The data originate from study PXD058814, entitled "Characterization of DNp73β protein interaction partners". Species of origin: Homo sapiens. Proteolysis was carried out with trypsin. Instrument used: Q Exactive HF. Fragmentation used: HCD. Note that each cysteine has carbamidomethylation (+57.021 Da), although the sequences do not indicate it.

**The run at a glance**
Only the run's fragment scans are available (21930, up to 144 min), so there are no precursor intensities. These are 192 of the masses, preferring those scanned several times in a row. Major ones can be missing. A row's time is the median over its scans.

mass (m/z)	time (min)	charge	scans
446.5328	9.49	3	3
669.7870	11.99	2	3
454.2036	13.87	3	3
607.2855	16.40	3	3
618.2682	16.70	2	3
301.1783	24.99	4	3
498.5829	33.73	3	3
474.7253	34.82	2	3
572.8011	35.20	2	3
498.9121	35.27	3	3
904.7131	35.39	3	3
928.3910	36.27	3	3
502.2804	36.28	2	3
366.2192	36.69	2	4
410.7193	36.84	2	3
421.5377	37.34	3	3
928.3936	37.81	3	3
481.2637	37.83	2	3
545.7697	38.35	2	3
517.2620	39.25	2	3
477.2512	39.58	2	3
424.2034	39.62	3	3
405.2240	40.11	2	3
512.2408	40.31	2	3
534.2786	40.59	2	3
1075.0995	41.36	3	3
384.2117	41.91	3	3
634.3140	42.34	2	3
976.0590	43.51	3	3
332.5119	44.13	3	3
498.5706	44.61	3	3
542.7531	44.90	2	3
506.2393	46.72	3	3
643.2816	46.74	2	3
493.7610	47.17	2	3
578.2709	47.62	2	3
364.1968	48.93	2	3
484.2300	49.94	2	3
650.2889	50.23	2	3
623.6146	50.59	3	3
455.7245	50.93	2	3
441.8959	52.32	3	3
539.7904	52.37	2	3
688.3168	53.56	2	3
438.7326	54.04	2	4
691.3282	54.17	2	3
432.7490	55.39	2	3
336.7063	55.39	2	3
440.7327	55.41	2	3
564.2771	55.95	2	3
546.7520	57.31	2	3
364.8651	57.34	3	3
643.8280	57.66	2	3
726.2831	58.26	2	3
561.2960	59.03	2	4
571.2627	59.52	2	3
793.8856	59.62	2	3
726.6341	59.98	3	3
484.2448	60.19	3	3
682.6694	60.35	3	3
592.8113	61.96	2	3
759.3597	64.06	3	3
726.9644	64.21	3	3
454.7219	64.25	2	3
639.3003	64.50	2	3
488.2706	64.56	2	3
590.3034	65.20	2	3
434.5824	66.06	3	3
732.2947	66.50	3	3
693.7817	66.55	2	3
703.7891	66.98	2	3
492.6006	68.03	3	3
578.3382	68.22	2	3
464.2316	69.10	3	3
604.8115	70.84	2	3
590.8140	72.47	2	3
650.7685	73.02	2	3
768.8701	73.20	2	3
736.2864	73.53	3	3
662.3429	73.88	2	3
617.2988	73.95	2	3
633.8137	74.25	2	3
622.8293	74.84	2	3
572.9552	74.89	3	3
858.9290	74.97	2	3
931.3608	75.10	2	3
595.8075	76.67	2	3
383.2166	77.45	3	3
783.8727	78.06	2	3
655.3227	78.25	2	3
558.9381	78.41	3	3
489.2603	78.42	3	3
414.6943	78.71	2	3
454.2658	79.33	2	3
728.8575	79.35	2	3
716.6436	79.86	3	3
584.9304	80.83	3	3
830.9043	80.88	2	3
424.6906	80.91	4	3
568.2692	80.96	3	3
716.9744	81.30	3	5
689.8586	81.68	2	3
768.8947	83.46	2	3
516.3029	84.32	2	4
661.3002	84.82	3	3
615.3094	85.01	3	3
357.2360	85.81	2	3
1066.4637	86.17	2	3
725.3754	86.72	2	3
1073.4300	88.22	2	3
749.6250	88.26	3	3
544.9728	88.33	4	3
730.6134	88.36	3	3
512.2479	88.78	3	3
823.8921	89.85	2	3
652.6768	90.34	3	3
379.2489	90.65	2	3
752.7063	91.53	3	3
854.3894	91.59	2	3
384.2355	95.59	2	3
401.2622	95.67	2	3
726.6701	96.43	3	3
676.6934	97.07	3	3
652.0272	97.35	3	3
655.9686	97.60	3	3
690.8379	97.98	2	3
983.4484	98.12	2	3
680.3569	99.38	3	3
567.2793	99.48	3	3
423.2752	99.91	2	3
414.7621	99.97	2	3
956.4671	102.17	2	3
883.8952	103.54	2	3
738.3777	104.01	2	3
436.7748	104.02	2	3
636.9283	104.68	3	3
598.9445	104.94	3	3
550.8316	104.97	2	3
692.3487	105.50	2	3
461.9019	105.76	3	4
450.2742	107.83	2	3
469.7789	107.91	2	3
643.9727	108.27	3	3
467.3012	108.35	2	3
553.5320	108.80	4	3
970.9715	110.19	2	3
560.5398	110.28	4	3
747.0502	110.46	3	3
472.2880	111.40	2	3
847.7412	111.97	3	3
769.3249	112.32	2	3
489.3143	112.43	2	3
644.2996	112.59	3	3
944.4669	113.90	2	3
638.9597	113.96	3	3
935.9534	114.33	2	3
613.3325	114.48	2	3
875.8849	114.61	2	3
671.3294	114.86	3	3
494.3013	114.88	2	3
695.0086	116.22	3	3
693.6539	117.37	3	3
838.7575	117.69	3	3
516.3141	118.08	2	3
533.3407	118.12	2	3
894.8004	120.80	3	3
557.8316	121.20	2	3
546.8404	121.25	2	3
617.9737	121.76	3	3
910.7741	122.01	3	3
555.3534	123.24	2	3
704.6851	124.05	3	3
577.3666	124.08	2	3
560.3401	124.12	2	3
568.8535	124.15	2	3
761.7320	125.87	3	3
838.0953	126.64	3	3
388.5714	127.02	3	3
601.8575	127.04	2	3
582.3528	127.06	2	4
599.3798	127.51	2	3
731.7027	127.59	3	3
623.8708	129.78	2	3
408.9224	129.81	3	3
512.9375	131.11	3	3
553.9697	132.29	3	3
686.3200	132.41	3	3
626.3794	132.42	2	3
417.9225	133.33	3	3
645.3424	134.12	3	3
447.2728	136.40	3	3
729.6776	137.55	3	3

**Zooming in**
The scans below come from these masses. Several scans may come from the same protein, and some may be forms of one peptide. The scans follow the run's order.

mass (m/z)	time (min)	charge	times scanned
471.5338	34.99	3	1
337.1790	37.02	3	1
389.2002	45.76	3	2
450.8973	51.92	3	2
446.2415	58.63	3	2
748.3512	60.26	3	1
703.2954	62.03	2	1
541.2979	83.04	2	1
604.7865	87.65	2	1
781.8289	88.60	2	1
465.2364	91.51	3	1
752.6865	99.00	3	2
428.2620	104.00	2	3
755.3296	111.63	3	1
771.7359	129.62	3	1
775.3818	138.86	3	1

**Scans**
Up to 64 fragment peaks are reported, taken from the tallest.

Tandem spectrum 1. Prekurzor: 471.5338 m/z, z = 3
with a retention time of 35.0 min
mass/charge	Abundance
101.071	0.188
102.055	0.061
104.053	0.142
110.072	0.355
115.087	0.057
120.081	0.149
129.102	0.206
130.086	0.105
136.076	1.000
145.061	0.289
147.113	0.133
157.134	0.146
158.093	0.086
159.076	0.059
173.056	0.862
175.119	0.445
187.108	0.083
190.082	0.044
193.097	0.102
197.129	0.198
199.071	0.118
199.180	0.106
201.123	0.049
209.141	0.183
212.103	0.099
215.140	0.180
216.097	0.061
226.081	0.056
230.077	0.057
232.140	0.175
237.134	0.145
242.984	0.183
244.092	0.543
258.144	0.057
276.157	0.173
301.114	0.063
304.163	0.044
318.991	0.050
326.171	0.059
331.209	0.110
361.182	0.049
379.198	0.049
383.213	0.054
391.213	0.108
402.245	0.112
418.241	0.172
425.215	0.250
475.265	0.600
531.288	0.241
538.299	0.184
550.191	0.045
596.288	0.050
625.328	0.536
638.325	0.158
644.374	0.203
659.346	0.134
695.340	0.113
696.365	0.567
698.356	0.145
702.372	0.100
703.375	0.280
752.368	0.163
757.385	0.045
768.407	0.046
Top candidate: DGMDNQGGYGSVGR
Confidence in the match: 0.99
Not ruled out: n/a
Protein: Heterogeneous nuclear ribonucleoprotein H3 (HNRNPH3, P31942)
Peak annotations: imm(Q) (101.071); imm(M) (104.053); imm(Y) (136.076); a2 (145.061); y1-NH3 (158.093); b2 (173.056); y1 (175.119); y2 (232.140); y3 (331.209); y4 (418.241); y5 (475.265); y6 (638.325); y7 (695.340); y8 (752.368)

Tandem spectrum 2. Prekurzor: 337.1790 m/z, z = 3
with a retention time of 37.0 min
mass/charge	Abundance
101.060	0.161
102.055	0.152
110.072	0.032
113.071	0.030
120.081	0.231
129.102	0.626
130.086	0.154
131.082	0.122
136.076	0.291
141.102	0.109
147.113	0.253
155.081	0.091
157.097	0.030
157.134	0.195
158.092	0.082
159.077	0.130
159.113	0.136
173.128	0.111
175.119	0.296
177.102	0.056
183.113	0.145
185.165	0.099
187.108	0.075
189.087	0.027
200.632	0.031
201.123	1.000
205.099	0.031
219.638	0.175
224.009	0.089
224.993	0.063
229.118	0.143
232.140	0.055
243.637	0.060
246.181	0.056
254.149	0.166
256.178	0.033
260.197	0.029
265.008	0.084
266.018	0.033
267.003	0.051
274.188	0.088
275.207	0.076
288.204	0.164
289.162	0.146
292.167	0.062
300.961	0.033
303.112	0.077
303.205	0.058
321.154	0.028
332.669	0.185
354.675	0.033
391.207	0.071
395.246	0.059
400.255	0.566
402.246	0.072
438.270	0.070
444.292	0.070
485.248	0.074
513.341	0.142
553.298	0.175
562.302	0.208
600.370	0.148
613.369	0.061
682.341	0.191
Top candidate: EVVEDYKK
Confidence in the match: 0.45
Not ruled out: DLVEDYKK (prob. 0.40)
The fragments do not clearly separate these candidates.
Peak annotations (best match): a1 (102.055); y1-H2O (129.102); y1-NH3 (130.086); imm(Y) (136.076); y1 (147.113); a2 (201.123); y3 2+ (219.638); b2 (229.118); y2 (275.207); y5-H2O 2+ (332.669); y6 2+ (391.207); y3 (438.270); y4 (553.298); y5 (682.341)

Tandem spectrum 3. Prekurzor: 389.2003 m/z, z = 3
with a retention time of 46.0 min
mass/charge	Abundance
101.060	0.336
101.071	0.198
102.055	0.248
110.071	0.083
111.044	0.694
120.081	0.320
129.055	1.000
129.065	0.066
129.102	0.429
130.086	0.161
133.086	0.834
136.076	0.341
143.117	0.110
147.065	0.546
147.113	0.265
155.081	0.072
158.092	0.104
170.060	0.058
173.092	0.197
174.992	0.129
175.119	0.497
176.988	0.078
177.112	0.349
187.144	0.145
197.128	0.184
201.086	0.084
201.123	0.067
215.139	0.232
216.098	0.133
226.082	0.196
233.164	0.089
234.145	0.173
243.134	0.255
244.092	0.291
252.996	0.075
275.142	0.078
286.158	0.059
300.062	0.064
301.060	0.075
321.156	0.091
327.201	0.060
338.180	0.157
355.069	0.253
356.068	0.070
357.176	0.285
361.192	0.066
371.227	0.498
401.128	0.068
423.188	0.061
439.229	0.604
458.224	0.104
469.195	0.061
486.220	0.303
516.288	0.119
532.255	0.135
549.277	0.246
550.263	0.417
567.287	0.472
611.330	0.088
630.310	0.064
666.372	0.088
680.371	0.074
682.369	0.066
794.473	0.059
Top candidate: unknown

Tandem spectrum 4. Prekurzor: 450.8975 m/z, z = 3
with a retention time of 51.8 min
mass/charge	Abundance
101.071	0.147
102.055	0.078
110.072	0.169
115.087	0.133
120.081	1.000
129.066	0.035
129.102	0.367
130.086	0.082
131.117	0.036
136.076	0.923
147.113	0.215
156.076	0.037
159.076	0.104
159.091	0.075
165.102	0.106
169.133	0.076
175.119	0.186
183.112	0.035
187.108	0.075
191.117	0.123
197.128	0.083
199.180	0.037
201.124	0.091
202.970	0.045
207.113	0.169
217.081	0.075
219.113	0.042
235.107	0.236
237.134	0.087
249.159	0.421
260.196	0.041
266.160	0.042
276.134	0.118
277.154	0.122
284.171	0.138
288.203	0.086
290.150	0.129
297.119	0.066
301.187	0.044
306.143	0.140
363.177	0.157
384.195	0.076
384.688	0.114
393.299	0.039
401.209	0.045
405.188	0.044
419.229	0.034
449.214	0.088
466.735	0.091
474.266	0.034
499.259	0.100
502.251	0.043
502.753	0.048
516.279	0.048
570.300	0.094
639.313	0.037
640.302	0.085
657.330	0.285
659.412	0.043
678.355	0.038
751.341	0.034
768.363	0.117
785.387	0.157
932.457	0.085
Top candidate: LYAAGAGLCVAER
Confidence in the match: 0.90
Not ruled out: n/a
Protein: NF-kappa-B inhibitor beta (NFKBIB, Q15653)
Peak annotations: imm(E) (102.055); imm(Y) (136.076); y1 (175.119); a2 (249.159); b2 (277.154); int YAA (306.143); b4 (419.229); y9 2+ (466.735); y4 (474.266); y10 2+ (502.251); y10 2+ iso1 (502.753); y9 (932.457)

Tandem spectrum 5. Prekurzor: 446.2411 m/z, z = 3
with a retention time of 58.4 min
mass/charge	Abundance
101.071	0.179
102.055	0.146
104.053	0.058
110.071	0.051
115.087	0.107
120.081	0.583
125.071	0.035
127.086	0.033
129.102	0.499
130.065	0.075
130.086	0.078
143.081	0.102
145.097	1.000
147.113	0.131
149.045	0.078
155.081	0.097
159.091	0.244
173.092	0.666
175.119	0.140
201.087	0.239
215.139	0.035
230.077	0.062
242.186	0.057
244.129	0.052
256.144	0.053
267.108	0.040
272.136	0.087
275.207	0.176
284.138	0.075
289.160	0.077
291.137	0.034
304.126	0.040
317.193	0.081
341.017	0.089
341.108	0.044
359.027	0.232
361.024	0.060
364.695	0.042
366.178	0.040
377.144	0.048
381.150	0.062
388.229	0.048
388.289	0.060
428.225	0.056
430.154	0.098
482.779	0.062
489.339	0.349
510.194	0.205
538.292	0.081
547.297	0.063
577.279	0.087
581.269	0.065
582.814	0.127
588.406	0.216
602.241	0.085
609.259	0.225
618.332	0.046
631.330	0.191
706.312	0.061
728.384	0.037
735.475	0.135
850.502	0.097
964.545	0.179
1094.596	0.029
Top candidate: TAAENDFVTLKK
Confidence in the match: 0.99
Not ruled out: n/a
Protein: Keratin, type II cytoskeletal 2 epidermal (KRT2, P35908) (or a close relative), a common contaminant
Peak annotations: imm(E) (102.055); int AA-CO (115.087); imm(F) (120.081); y1-H2O (129.102); y1-NH3 (130.086); int AA (143.081); a2 (145.097); y1 (147.113); b2-H2O (155.081); b2 (173.092); int AE (201.087); int TL (215.139); int ND (230.077); int LK (242.186); b3 (244.129); y2 (275.207); int NDF (377.144); y3 (388.289); int AEND (430.154); y8 2+ (482.779); y4 (489.339); y9-H2O 2+ (538.292); y9 2+ (547.297); y10 2+ (582.814); y5 (588.406); b6 (602.241); y11 2+ (618.332); y6 (735.475); y7 (850.502); y8 (964.545)

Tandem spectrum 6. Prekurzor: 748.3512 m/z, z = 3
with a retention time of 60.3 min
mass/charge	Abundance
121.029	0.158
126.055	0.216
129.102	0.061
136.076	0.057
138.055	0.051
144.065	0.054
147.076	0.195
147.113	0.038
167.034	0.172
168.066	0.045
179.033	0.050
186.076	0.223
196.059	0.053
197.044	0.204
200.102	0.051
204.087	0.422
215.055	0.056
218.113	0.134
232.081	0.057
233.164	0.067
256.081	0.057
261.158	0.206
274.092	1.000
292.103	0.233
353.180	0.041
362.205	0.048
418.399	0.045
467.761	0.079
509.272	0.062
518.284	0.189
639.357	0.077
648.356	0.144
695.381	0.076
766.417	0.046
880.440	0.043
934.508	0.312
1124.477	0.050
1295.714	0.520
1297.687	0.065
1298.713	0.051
Top candidate: IFTPAAPVHTNK, carrying O-linked sugar of composition HexNAc1Hex1NeuAc2 (+947.323 Da) at an undetermined site
Confidence in the match: 0.90
Not ruled out: n/a
Protein: Putative divalent cation/proton antiporter TMEM165 (TMEM165, Q9HC07)
Peak annotations: y1-H2O (129.102); HexNAc fragment (138.055); HexNAc fragment (144.065); y1 (147.113); HexNAc-2H2O (168.066); HexNAc-H2O (186.076); HexNAc (204.087); a2 (233.164); b2 (261.158); NeuAc-H2O (274.092); NeuAc (292.103); b3 (362.205); b9 2+ (467.761); b10-H2O 2+ (509.272); b10 2+ (518.284); Y0 2+ (648.356); y6 (695.381); y7 (766.417); b9 (934.508); Y0 (1295.714)

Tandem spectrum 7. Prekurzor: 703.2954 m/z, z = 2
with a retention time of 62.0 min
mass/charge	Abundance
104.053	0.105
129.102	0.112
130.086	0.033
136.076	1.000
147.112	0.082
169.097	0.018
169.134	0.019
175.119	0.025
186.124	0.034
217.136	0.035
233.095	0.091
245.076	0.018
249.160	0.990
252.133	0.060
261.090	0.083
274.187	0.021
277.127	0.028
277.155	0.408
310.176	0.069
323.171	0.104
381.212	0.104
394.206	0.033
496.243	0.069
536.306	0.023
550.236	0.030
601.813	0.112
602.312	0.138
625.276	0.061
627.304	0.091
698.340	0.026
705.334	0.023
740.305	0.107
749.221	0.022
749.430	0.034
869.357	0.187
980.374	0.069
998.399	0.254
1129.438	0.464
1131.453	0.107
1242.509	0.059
Top candidate: YLMEEDEDAYK
Confidence in the match: 0.99
Not ruled out: n/a
Protein: Large ribosomal subunit protein uL18 (RPL5, P46777)
Peak annotations: imm(M) (104.053); y1-H2O (129.102); y1-NH3 (130.086); imm(Y) (136.076); y1 (147.112); int ME-CO (233.095); int ED (245.076); a2 (249.160); int ME (261.090); b2 (277.155); y2 (310.176); y3 (381.212); y4 (496.243); y5 (625.276); y6 (740.305); y7 (869.357); y8-H2O (980.374); y8 (998.399); y9 (1129.438); y10 (1242.509)

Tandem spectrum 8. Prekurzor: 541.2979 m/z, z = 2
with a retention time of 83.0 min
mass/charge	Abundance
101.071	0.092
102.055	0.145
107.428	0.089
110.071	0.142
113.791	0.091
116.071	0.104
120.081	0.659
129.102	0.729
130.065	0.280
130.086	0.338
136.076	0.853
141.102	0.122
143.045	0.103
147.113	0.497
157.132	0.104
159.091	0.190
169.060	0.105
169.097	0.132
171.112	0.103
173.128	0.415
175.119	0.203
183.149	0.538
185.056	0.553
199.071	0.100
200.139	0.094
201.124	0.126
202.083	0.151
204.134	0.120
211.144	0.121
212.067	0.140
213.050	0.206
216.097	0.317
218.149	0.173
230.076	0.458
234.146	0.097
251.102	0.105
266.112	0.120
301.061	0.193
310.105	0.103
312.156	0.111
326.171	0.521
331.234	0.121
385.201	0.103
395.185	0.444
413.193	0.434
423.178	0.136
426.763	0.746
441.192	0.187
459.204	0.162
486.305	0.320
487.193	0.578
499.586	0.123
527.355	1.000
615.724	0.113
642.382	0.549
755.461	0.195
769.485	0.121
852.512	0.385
Top candidate: DNPLDPVLAK
Confidence in the match: 0.99
Not ruled out: n/a
Protein: Leucine-rich repeat-containing protein 59 (LRRC59, Q96AG4)
Peak annotations: y1-H2O (129.102); y1-NH3 (130.086); y1 (147.113); y2-H2O (200.139); y2-NH3 (201.124); a2 (202.083); b2-H2O (212.067); b2-NH3 (213.050); y2 (218.149); b2 (230.076); b3-NH3 (310.105); int DPV (312.156); int PLD (326.171); y3 (331.234); y8 2+ (426.763); y5 (527.355); y6 (642.382); y7 (755.461); y8 (852.512)

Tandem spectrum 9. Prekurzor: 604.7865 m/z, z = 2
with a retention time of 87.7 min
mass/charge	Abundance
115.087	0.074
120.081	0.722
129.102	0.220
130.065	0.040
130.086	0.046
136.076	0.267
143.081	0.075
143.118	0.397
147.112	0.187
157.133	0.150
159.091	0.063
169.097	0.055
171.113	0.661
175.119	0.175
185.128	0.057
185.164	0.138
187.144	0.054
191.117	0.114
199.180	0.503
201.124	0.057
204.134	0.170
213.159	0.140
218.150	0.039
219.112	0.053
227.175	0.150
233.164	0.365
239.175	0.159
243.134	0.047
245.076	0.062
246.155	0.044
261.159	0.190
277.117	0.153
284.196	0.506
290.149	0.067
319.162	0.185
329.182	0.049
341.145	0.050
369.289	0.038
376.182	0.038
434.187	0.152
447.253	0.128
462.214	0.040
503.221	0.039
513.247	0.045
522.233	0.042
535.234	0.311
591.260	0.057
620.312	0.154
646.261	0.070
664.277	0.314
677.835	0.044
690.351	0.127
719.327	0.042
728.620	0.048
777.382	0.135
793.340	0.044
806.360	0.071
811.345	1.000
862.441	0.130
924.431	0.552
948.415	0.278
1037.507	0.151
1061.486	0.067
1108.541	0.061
Top candidate: FLDELEDEAK
Confidence in the match: 0.90
Not ruled out: n/a
Protein: Cytochrome c oxidase assembly factor 3 homolog, mitochondrial (COA3, Q9Y2R0)
Peak annotations: imm(F) (120.081); y1-H2O (129.102); y1-NH3 (130.086); y1 (147.112); y2-NH3 (201.124); y2 (218.150); a2 (233.164); b2 (261.159); y3-H2O (329.182); b3 (376.182); y4 (462.214); y5 (591.260); y8 (948.415); y9 (1061.486)

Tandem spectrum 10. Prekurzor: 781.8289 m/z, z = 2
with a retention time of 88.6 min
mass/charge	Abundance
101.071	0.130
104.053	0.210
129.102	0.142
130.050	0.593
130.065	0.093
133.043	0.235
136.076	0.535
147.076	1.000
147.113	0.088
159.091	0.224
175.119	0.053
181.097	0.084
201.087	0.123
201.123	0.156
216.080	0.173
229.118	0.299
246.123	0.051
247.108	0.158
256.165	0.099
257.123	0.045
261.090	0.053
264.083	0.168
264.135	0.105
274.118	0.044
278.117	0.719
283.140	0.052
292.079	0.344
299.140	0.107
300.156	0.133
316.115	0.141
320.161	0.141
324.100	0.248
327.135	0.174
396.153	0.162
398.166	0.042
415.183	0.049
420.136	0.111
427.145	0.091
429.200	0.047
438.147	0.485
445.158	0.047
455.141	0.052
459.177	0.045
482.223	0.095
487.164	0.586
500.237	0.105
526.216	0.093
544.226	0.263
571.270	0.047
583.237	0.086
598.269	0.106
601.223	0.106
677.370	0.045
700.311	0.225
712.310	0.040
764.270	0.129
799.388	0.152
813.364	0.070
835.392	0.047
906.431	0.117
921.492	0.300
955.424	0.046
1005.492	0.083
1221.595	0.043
Top candidate: VEAEDVGVYYCMQ
Confidence in the match: 0.99
Not ruled out: n/a
Peak annotations: imm(Q) (101.071); imm(M) (104.053); y1-NH3 (130.050); imm(C(cam)) (133.043); imm(Y) (136.076); y1 (147.076); int EA (201.087); a2 (201.123); b2 (229.118); int VGV (256.165); y2-NH3 (261.090); int CM-CO (264.083); y2 (278.117); int CM (292.079); int YY-CO (299.140); b3 (300.156); int AED (316.115); int GVY (320.161); int YC (324.100); int YY (327.135); int AEDV (415.183); y3-H2O (420.136); b4 (429.200); y3 (438.147); int EAED (445.158); int YCM (455.141); int YYC (487.164); b5-H2O (526.216); b5 (544.226); b7 (700.311); y5 (764.270); b8 (799.388)

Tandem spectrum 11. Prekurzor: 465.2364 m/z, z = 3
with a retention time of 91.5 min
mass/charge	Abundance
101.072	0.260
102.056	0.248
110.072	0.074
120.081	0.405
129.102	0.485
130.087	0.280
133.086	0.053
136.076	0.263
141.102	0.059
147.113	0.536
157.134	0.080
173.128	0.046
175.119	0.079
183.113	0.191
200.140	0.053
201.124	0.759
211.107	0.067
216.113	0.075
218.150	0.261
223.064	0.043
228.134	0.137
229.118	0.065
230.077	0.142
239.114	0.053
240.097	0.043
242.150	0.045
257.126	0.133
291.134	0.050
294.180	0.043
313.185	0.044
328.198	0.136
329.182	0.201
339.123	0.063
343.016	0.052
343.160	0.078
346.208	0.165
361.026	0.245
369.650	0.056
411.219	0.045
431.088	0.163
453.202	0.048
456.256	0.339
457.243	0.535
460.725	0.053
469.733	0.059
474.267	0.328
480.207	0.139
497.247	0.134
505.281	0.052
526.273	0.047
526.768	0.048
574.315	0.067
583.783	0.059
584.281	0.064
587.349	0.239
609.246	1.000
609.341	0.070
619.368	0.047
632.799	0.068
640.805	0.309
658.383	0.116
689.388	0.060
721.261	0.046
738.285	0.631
Top candidate: LNDLEEALQQAK with a sodium ion in place of a proton (+21.982 Da); the site is not settled
Confidence in the match: 0.90
Not ruled out: n/a
Protein: Keratin, type II cytoskeletal 2 epidermal (KRT2, P35908) (or a close relative), a common contaminant
Peak annotations: imm(Q) (101.072); imm(E) (102.056); y1-H2O (129.102); y1-NH3 (130.087); y1 (147.113); a2 (200.140); y2-NH3 (201.124); b2-NH3 (211.107); y2 (218.150); b2 (228.134); y5 2+ (294.180); int ALQ (313.185); y3-H2O (328.198); y3-NH3 (329.182); b3 (343.160); y3 (346.208); y4-H2O (456.256); y4-NH3 (457.243); y8-H2O 2+ (460.725); y8 2+ (469.733); y4 (474.267); y9 2+ (526.273); y10 2+ (583.783); y10 2+ iso1 (584.281); y5 (587.349); y11 2+ (640.805); y6 (658.383)

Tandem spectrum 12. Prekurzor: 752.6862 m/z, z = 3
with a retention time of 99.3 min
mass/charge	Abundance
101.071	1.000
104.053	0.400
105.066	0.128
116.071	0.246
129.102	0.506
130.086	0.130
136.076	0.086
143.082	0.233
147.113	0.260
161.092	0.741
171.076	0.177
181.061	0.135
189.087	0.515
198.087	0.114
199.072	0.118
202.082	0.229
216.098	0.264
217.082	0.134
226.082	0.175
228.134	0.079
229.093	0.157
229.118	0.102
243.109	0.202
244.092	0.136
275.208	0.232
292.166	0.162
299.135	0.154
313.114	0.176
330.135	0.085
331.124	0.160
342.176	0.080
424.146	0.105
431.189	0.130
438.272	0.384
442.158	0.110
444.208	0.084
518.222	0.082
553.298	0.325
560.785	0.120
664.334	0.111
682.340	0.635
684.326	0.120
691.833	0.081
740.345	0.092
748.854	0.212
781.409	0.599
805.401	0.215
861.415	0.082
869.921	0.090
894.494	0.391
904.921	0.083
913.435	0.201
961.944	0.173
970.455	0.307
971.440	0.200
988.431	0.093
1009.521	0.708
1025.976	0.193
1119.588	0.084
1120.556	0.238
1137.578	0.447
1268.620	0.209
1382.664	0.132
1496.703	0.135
Top candidate: TSQNSELNNMQDLVEDYKK
Confidence in the match: 0.99
Not ruled out: n/a
Protein: Keratin, type II cytoskeletal 2 epidermal (KRT2, P35908) (or a close relative), a common contaminant
Peak annotations: imm(Q) (101.071); imm(M) (104.053); y1-H2O (129.102); y1-NH3 (130.086); imm(Y) (136.076); y1 (147.113); a2 (161.092); b2-H2O (171.076); b2 (189.087); int SQ-H2O (198.087); int SE-H2O (199.072); int NS (202.082); int SQ (216.098); int SE (217.082); int LN (228.134); int NN (229.093); int DL (229.118); int QN (243.109); int QD (244.092); y2 (275.208); int YK (292.166); b3-H2O (299.135); int NSE-H2O (313.114); int NSE (331.124); int LNN (342.176); b4 (431.189); y3 (438.272); int NSEL (444.208); b5 (518.222); y4 (553.298); y9-NH3 2+ (560.785); y5-H2O (664.334); y5 (682.340); y11 2+ (691.833); y12-NH3 2+ (740.345); y12 2+ (748.854); y6 (781.409); y13 2+ (805.401); y14-NH3 2+ (861.415); y14 2+ (869.921); y7 (894.494); y15-NH3 2+ (904.921); y15 2+ (913.435); y16-NH3 2+ (961.944); y16 2+ (970.455); b9 (988.431); y8 (1009.521); y17-NH3 2+ (1025.976); y9-NH3 (1120.556); y9 (1137.578); y10 (1268.620); y11 (1382.664); y12 (1496.703)

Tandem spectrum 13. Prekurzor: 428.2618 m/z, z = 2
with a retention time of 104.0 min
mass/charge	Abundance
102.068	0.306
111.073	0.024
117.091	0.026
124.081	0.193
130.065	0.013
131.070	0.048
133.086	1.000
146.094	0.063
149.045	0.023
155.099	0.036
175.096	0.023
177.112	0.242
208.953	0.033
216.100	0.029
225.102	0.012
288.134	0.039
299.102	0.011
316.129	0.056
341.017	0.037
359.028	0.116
Top candidate: not identified

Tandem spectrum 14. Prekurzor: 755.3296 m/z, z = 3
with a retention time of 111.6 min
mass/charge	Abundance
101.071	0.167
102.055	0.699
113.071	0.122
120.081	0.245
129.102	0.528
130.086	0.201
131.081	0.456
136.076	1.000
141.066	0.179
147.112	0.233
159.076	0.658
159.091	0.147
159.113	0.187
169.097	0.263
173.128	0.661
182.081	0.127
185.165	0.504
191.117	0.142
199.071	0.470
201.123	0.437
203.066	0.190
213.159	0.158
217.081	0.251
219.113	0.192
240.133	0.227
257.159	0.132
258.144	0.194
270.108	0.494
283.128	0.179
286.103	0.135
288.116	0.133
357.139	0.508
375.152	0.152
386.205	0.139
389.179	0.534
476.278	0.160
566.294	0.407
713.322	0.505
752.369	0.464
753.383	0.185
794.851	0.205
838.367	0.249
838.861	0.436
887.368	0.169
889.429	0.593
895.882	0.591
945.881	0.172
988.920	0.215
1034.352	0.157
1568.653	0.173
Top candidate: ASESVDSYGNSFMHWYQQK
Confidence in the match: 0.99
Not ruled out: n/a
Peak annotations: imm(Q) (101.071); imm(E) (102.055); imm(F) (120.081); y1-H2O (129.102); y1-NH3 (130.086); a2 (131.081); imm(Y) (136.076); b2-H2O (141.066); y1 (147.112); b2 (159.076); imm(W) (159.091); int SE-H2O (199.071); int DS (203.066); int SE (217.081); y2-H2O (257.159); y2-NH3 (258.144); b3-H2O (270.108); b3 (288.116); b4-H2O (357.139); b4 (375.152); y3-NH3 (386.205); y4 (566.294); y11 2+ (713.322); y5 (752.369); y12 2+ (794.851); y13 2+ (838.367); y13 2+ iso1 (838.861); y14-NH3 2+ (887.368); y6 (889.429); y14 2+ (895.882); y16 2+ (988.920)

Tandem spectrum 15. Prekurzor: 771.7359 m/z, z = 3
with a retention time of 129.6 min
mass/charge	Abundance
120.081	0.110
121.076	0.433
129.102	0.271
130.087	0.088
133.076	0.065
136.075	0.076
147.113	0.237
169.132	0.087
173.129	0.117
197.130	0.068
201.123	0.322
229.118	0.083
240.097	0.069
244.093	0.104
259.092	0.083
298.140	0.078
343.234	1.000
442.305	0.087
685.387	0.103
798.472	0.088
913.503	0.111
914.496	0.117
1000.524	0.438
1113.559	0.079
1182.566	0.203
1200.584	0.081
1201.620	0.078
Top candidate: DKLDGNELDLSLSDLNEVPVK
Confidence in the match: 0.90
Not ruled out: n/a
Protein: Leucine-rich repeat-containing protein 59 (LRRC59, Q96AG4)
Peak annotations: y1-H2O (129.102); y1-NH3 (130.087); y1 (147.113); int VP-CO (169.132); int LS-CO (173.129); int VP (197.130); int LS (201.123); int LD (229.118); int NE (244.093); y3 (343.234); y4 (442.305); y6 (685.387); y7 (798.472); y8 (913.503); y9 (1000.524); b10 (1113.559); b11-H2O (1182.566); b11 (1200.584)

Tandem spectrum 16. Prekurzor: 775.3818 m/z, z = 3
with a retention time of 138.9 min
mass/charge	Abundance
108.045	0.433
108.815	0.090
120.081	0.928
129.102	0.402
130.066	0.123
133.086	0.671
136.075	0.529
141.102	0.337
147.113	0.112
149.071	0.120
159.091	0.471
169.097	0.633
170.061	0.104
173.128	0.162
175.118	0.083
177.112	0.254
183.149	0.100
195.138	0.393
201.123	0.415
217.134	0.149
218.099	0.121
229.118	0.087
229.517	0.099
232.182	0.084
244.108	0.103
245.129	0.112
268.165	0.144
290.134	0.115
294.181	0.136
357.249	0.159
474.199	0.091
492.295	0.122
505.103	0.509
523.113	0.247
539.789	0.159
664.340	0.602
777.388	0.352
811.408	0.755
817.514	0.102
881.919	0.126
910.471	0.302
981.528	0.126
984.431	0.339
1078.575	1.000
Top candidate: VEESTQVGGDPFPAVFGDFLGR
Confidence in the match: 0.90
Not ruled out: n/a
Protein: Filamin-C (FLNC, Q14315)
Peak annotations: imm(F) (120.081); y1 (175.118); a2 (201.123); b2 (229.118); int PAV (268.165); y4 (492.295); y10 2+ (539.789); y6 (664.340); y7 (811.408); y8 (910.471); y9 (981.528); b10-H2O (984.431); y10 (1078.575)

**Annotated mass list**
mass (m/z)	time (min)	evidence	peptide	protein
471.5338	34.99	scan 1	DGMDNQGGYGSVGR	HNRNPH3
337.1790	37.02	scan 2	EVVEDYKK (only a guess)	-
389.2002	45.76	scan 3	no label	-
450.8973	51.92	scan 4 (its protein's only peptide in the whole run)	LYAAGAGLCVAER	NFKBIB (rests on one peptide)
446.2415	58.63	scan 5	TAAENDFVTLKK	KRT2 (or a close relative), a contaminant
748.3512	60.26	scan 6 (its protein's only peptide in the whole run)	IFTPAAPVHTNK with O-linked sugar of composition HexNAc1Hex1NeuAc2 (+947.323 Da) (unlocalised)	TMEM165 (rests on one peptide)
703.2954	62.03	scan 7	YLMEEDEDAYK	RPL5
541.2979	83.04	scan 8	DNPLDPVLAK	LRRC59
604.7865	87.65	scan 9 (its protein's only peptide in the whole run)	FLDELEDEAK	COA3 (rests on one peptide)
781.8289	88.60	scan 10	VEAEDVGVYYCMQ	-
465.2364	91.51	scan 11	LNDLEEALQQAK + a sodium ion in place of a proton (+21.982 Da) (site open)	KRT2 (or a close relative), a contaminant
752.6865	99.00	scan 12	TSQNSELNNMQDLVEDYKK	KRT2 (or a close relative), a contaminant
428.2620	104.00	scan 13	likely an ethoxylated polymer, one of a series 44.026 Da apart in neutral mass	-
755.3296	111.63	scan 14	ASESVDSYGNSFMHWYQQK	-
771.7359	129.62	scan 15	DKLDGNELDLSLSDLNEVPVK	LRRC59
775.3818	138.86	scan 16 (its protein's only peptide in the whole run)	VEESTQVGGDPFPAVFGDFLGR	FLNC (rests on one peptide)

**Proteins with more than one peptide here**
- Scans 5, 11 and 12: 3 peptides of Keratin, type II cytoskeletal 2 epidermal (KRT2, P35908), a common contaminant. These scans cover residues 248-266, 276-287 and 442-453 of its 639 residues.
- Scans 8 and 15: 2 peptides of Leucine-rich repeat-containing protein 59 (LRRC59, Q96AG4). These scans cover residues 13-33 and 117-126 of its 307 residues.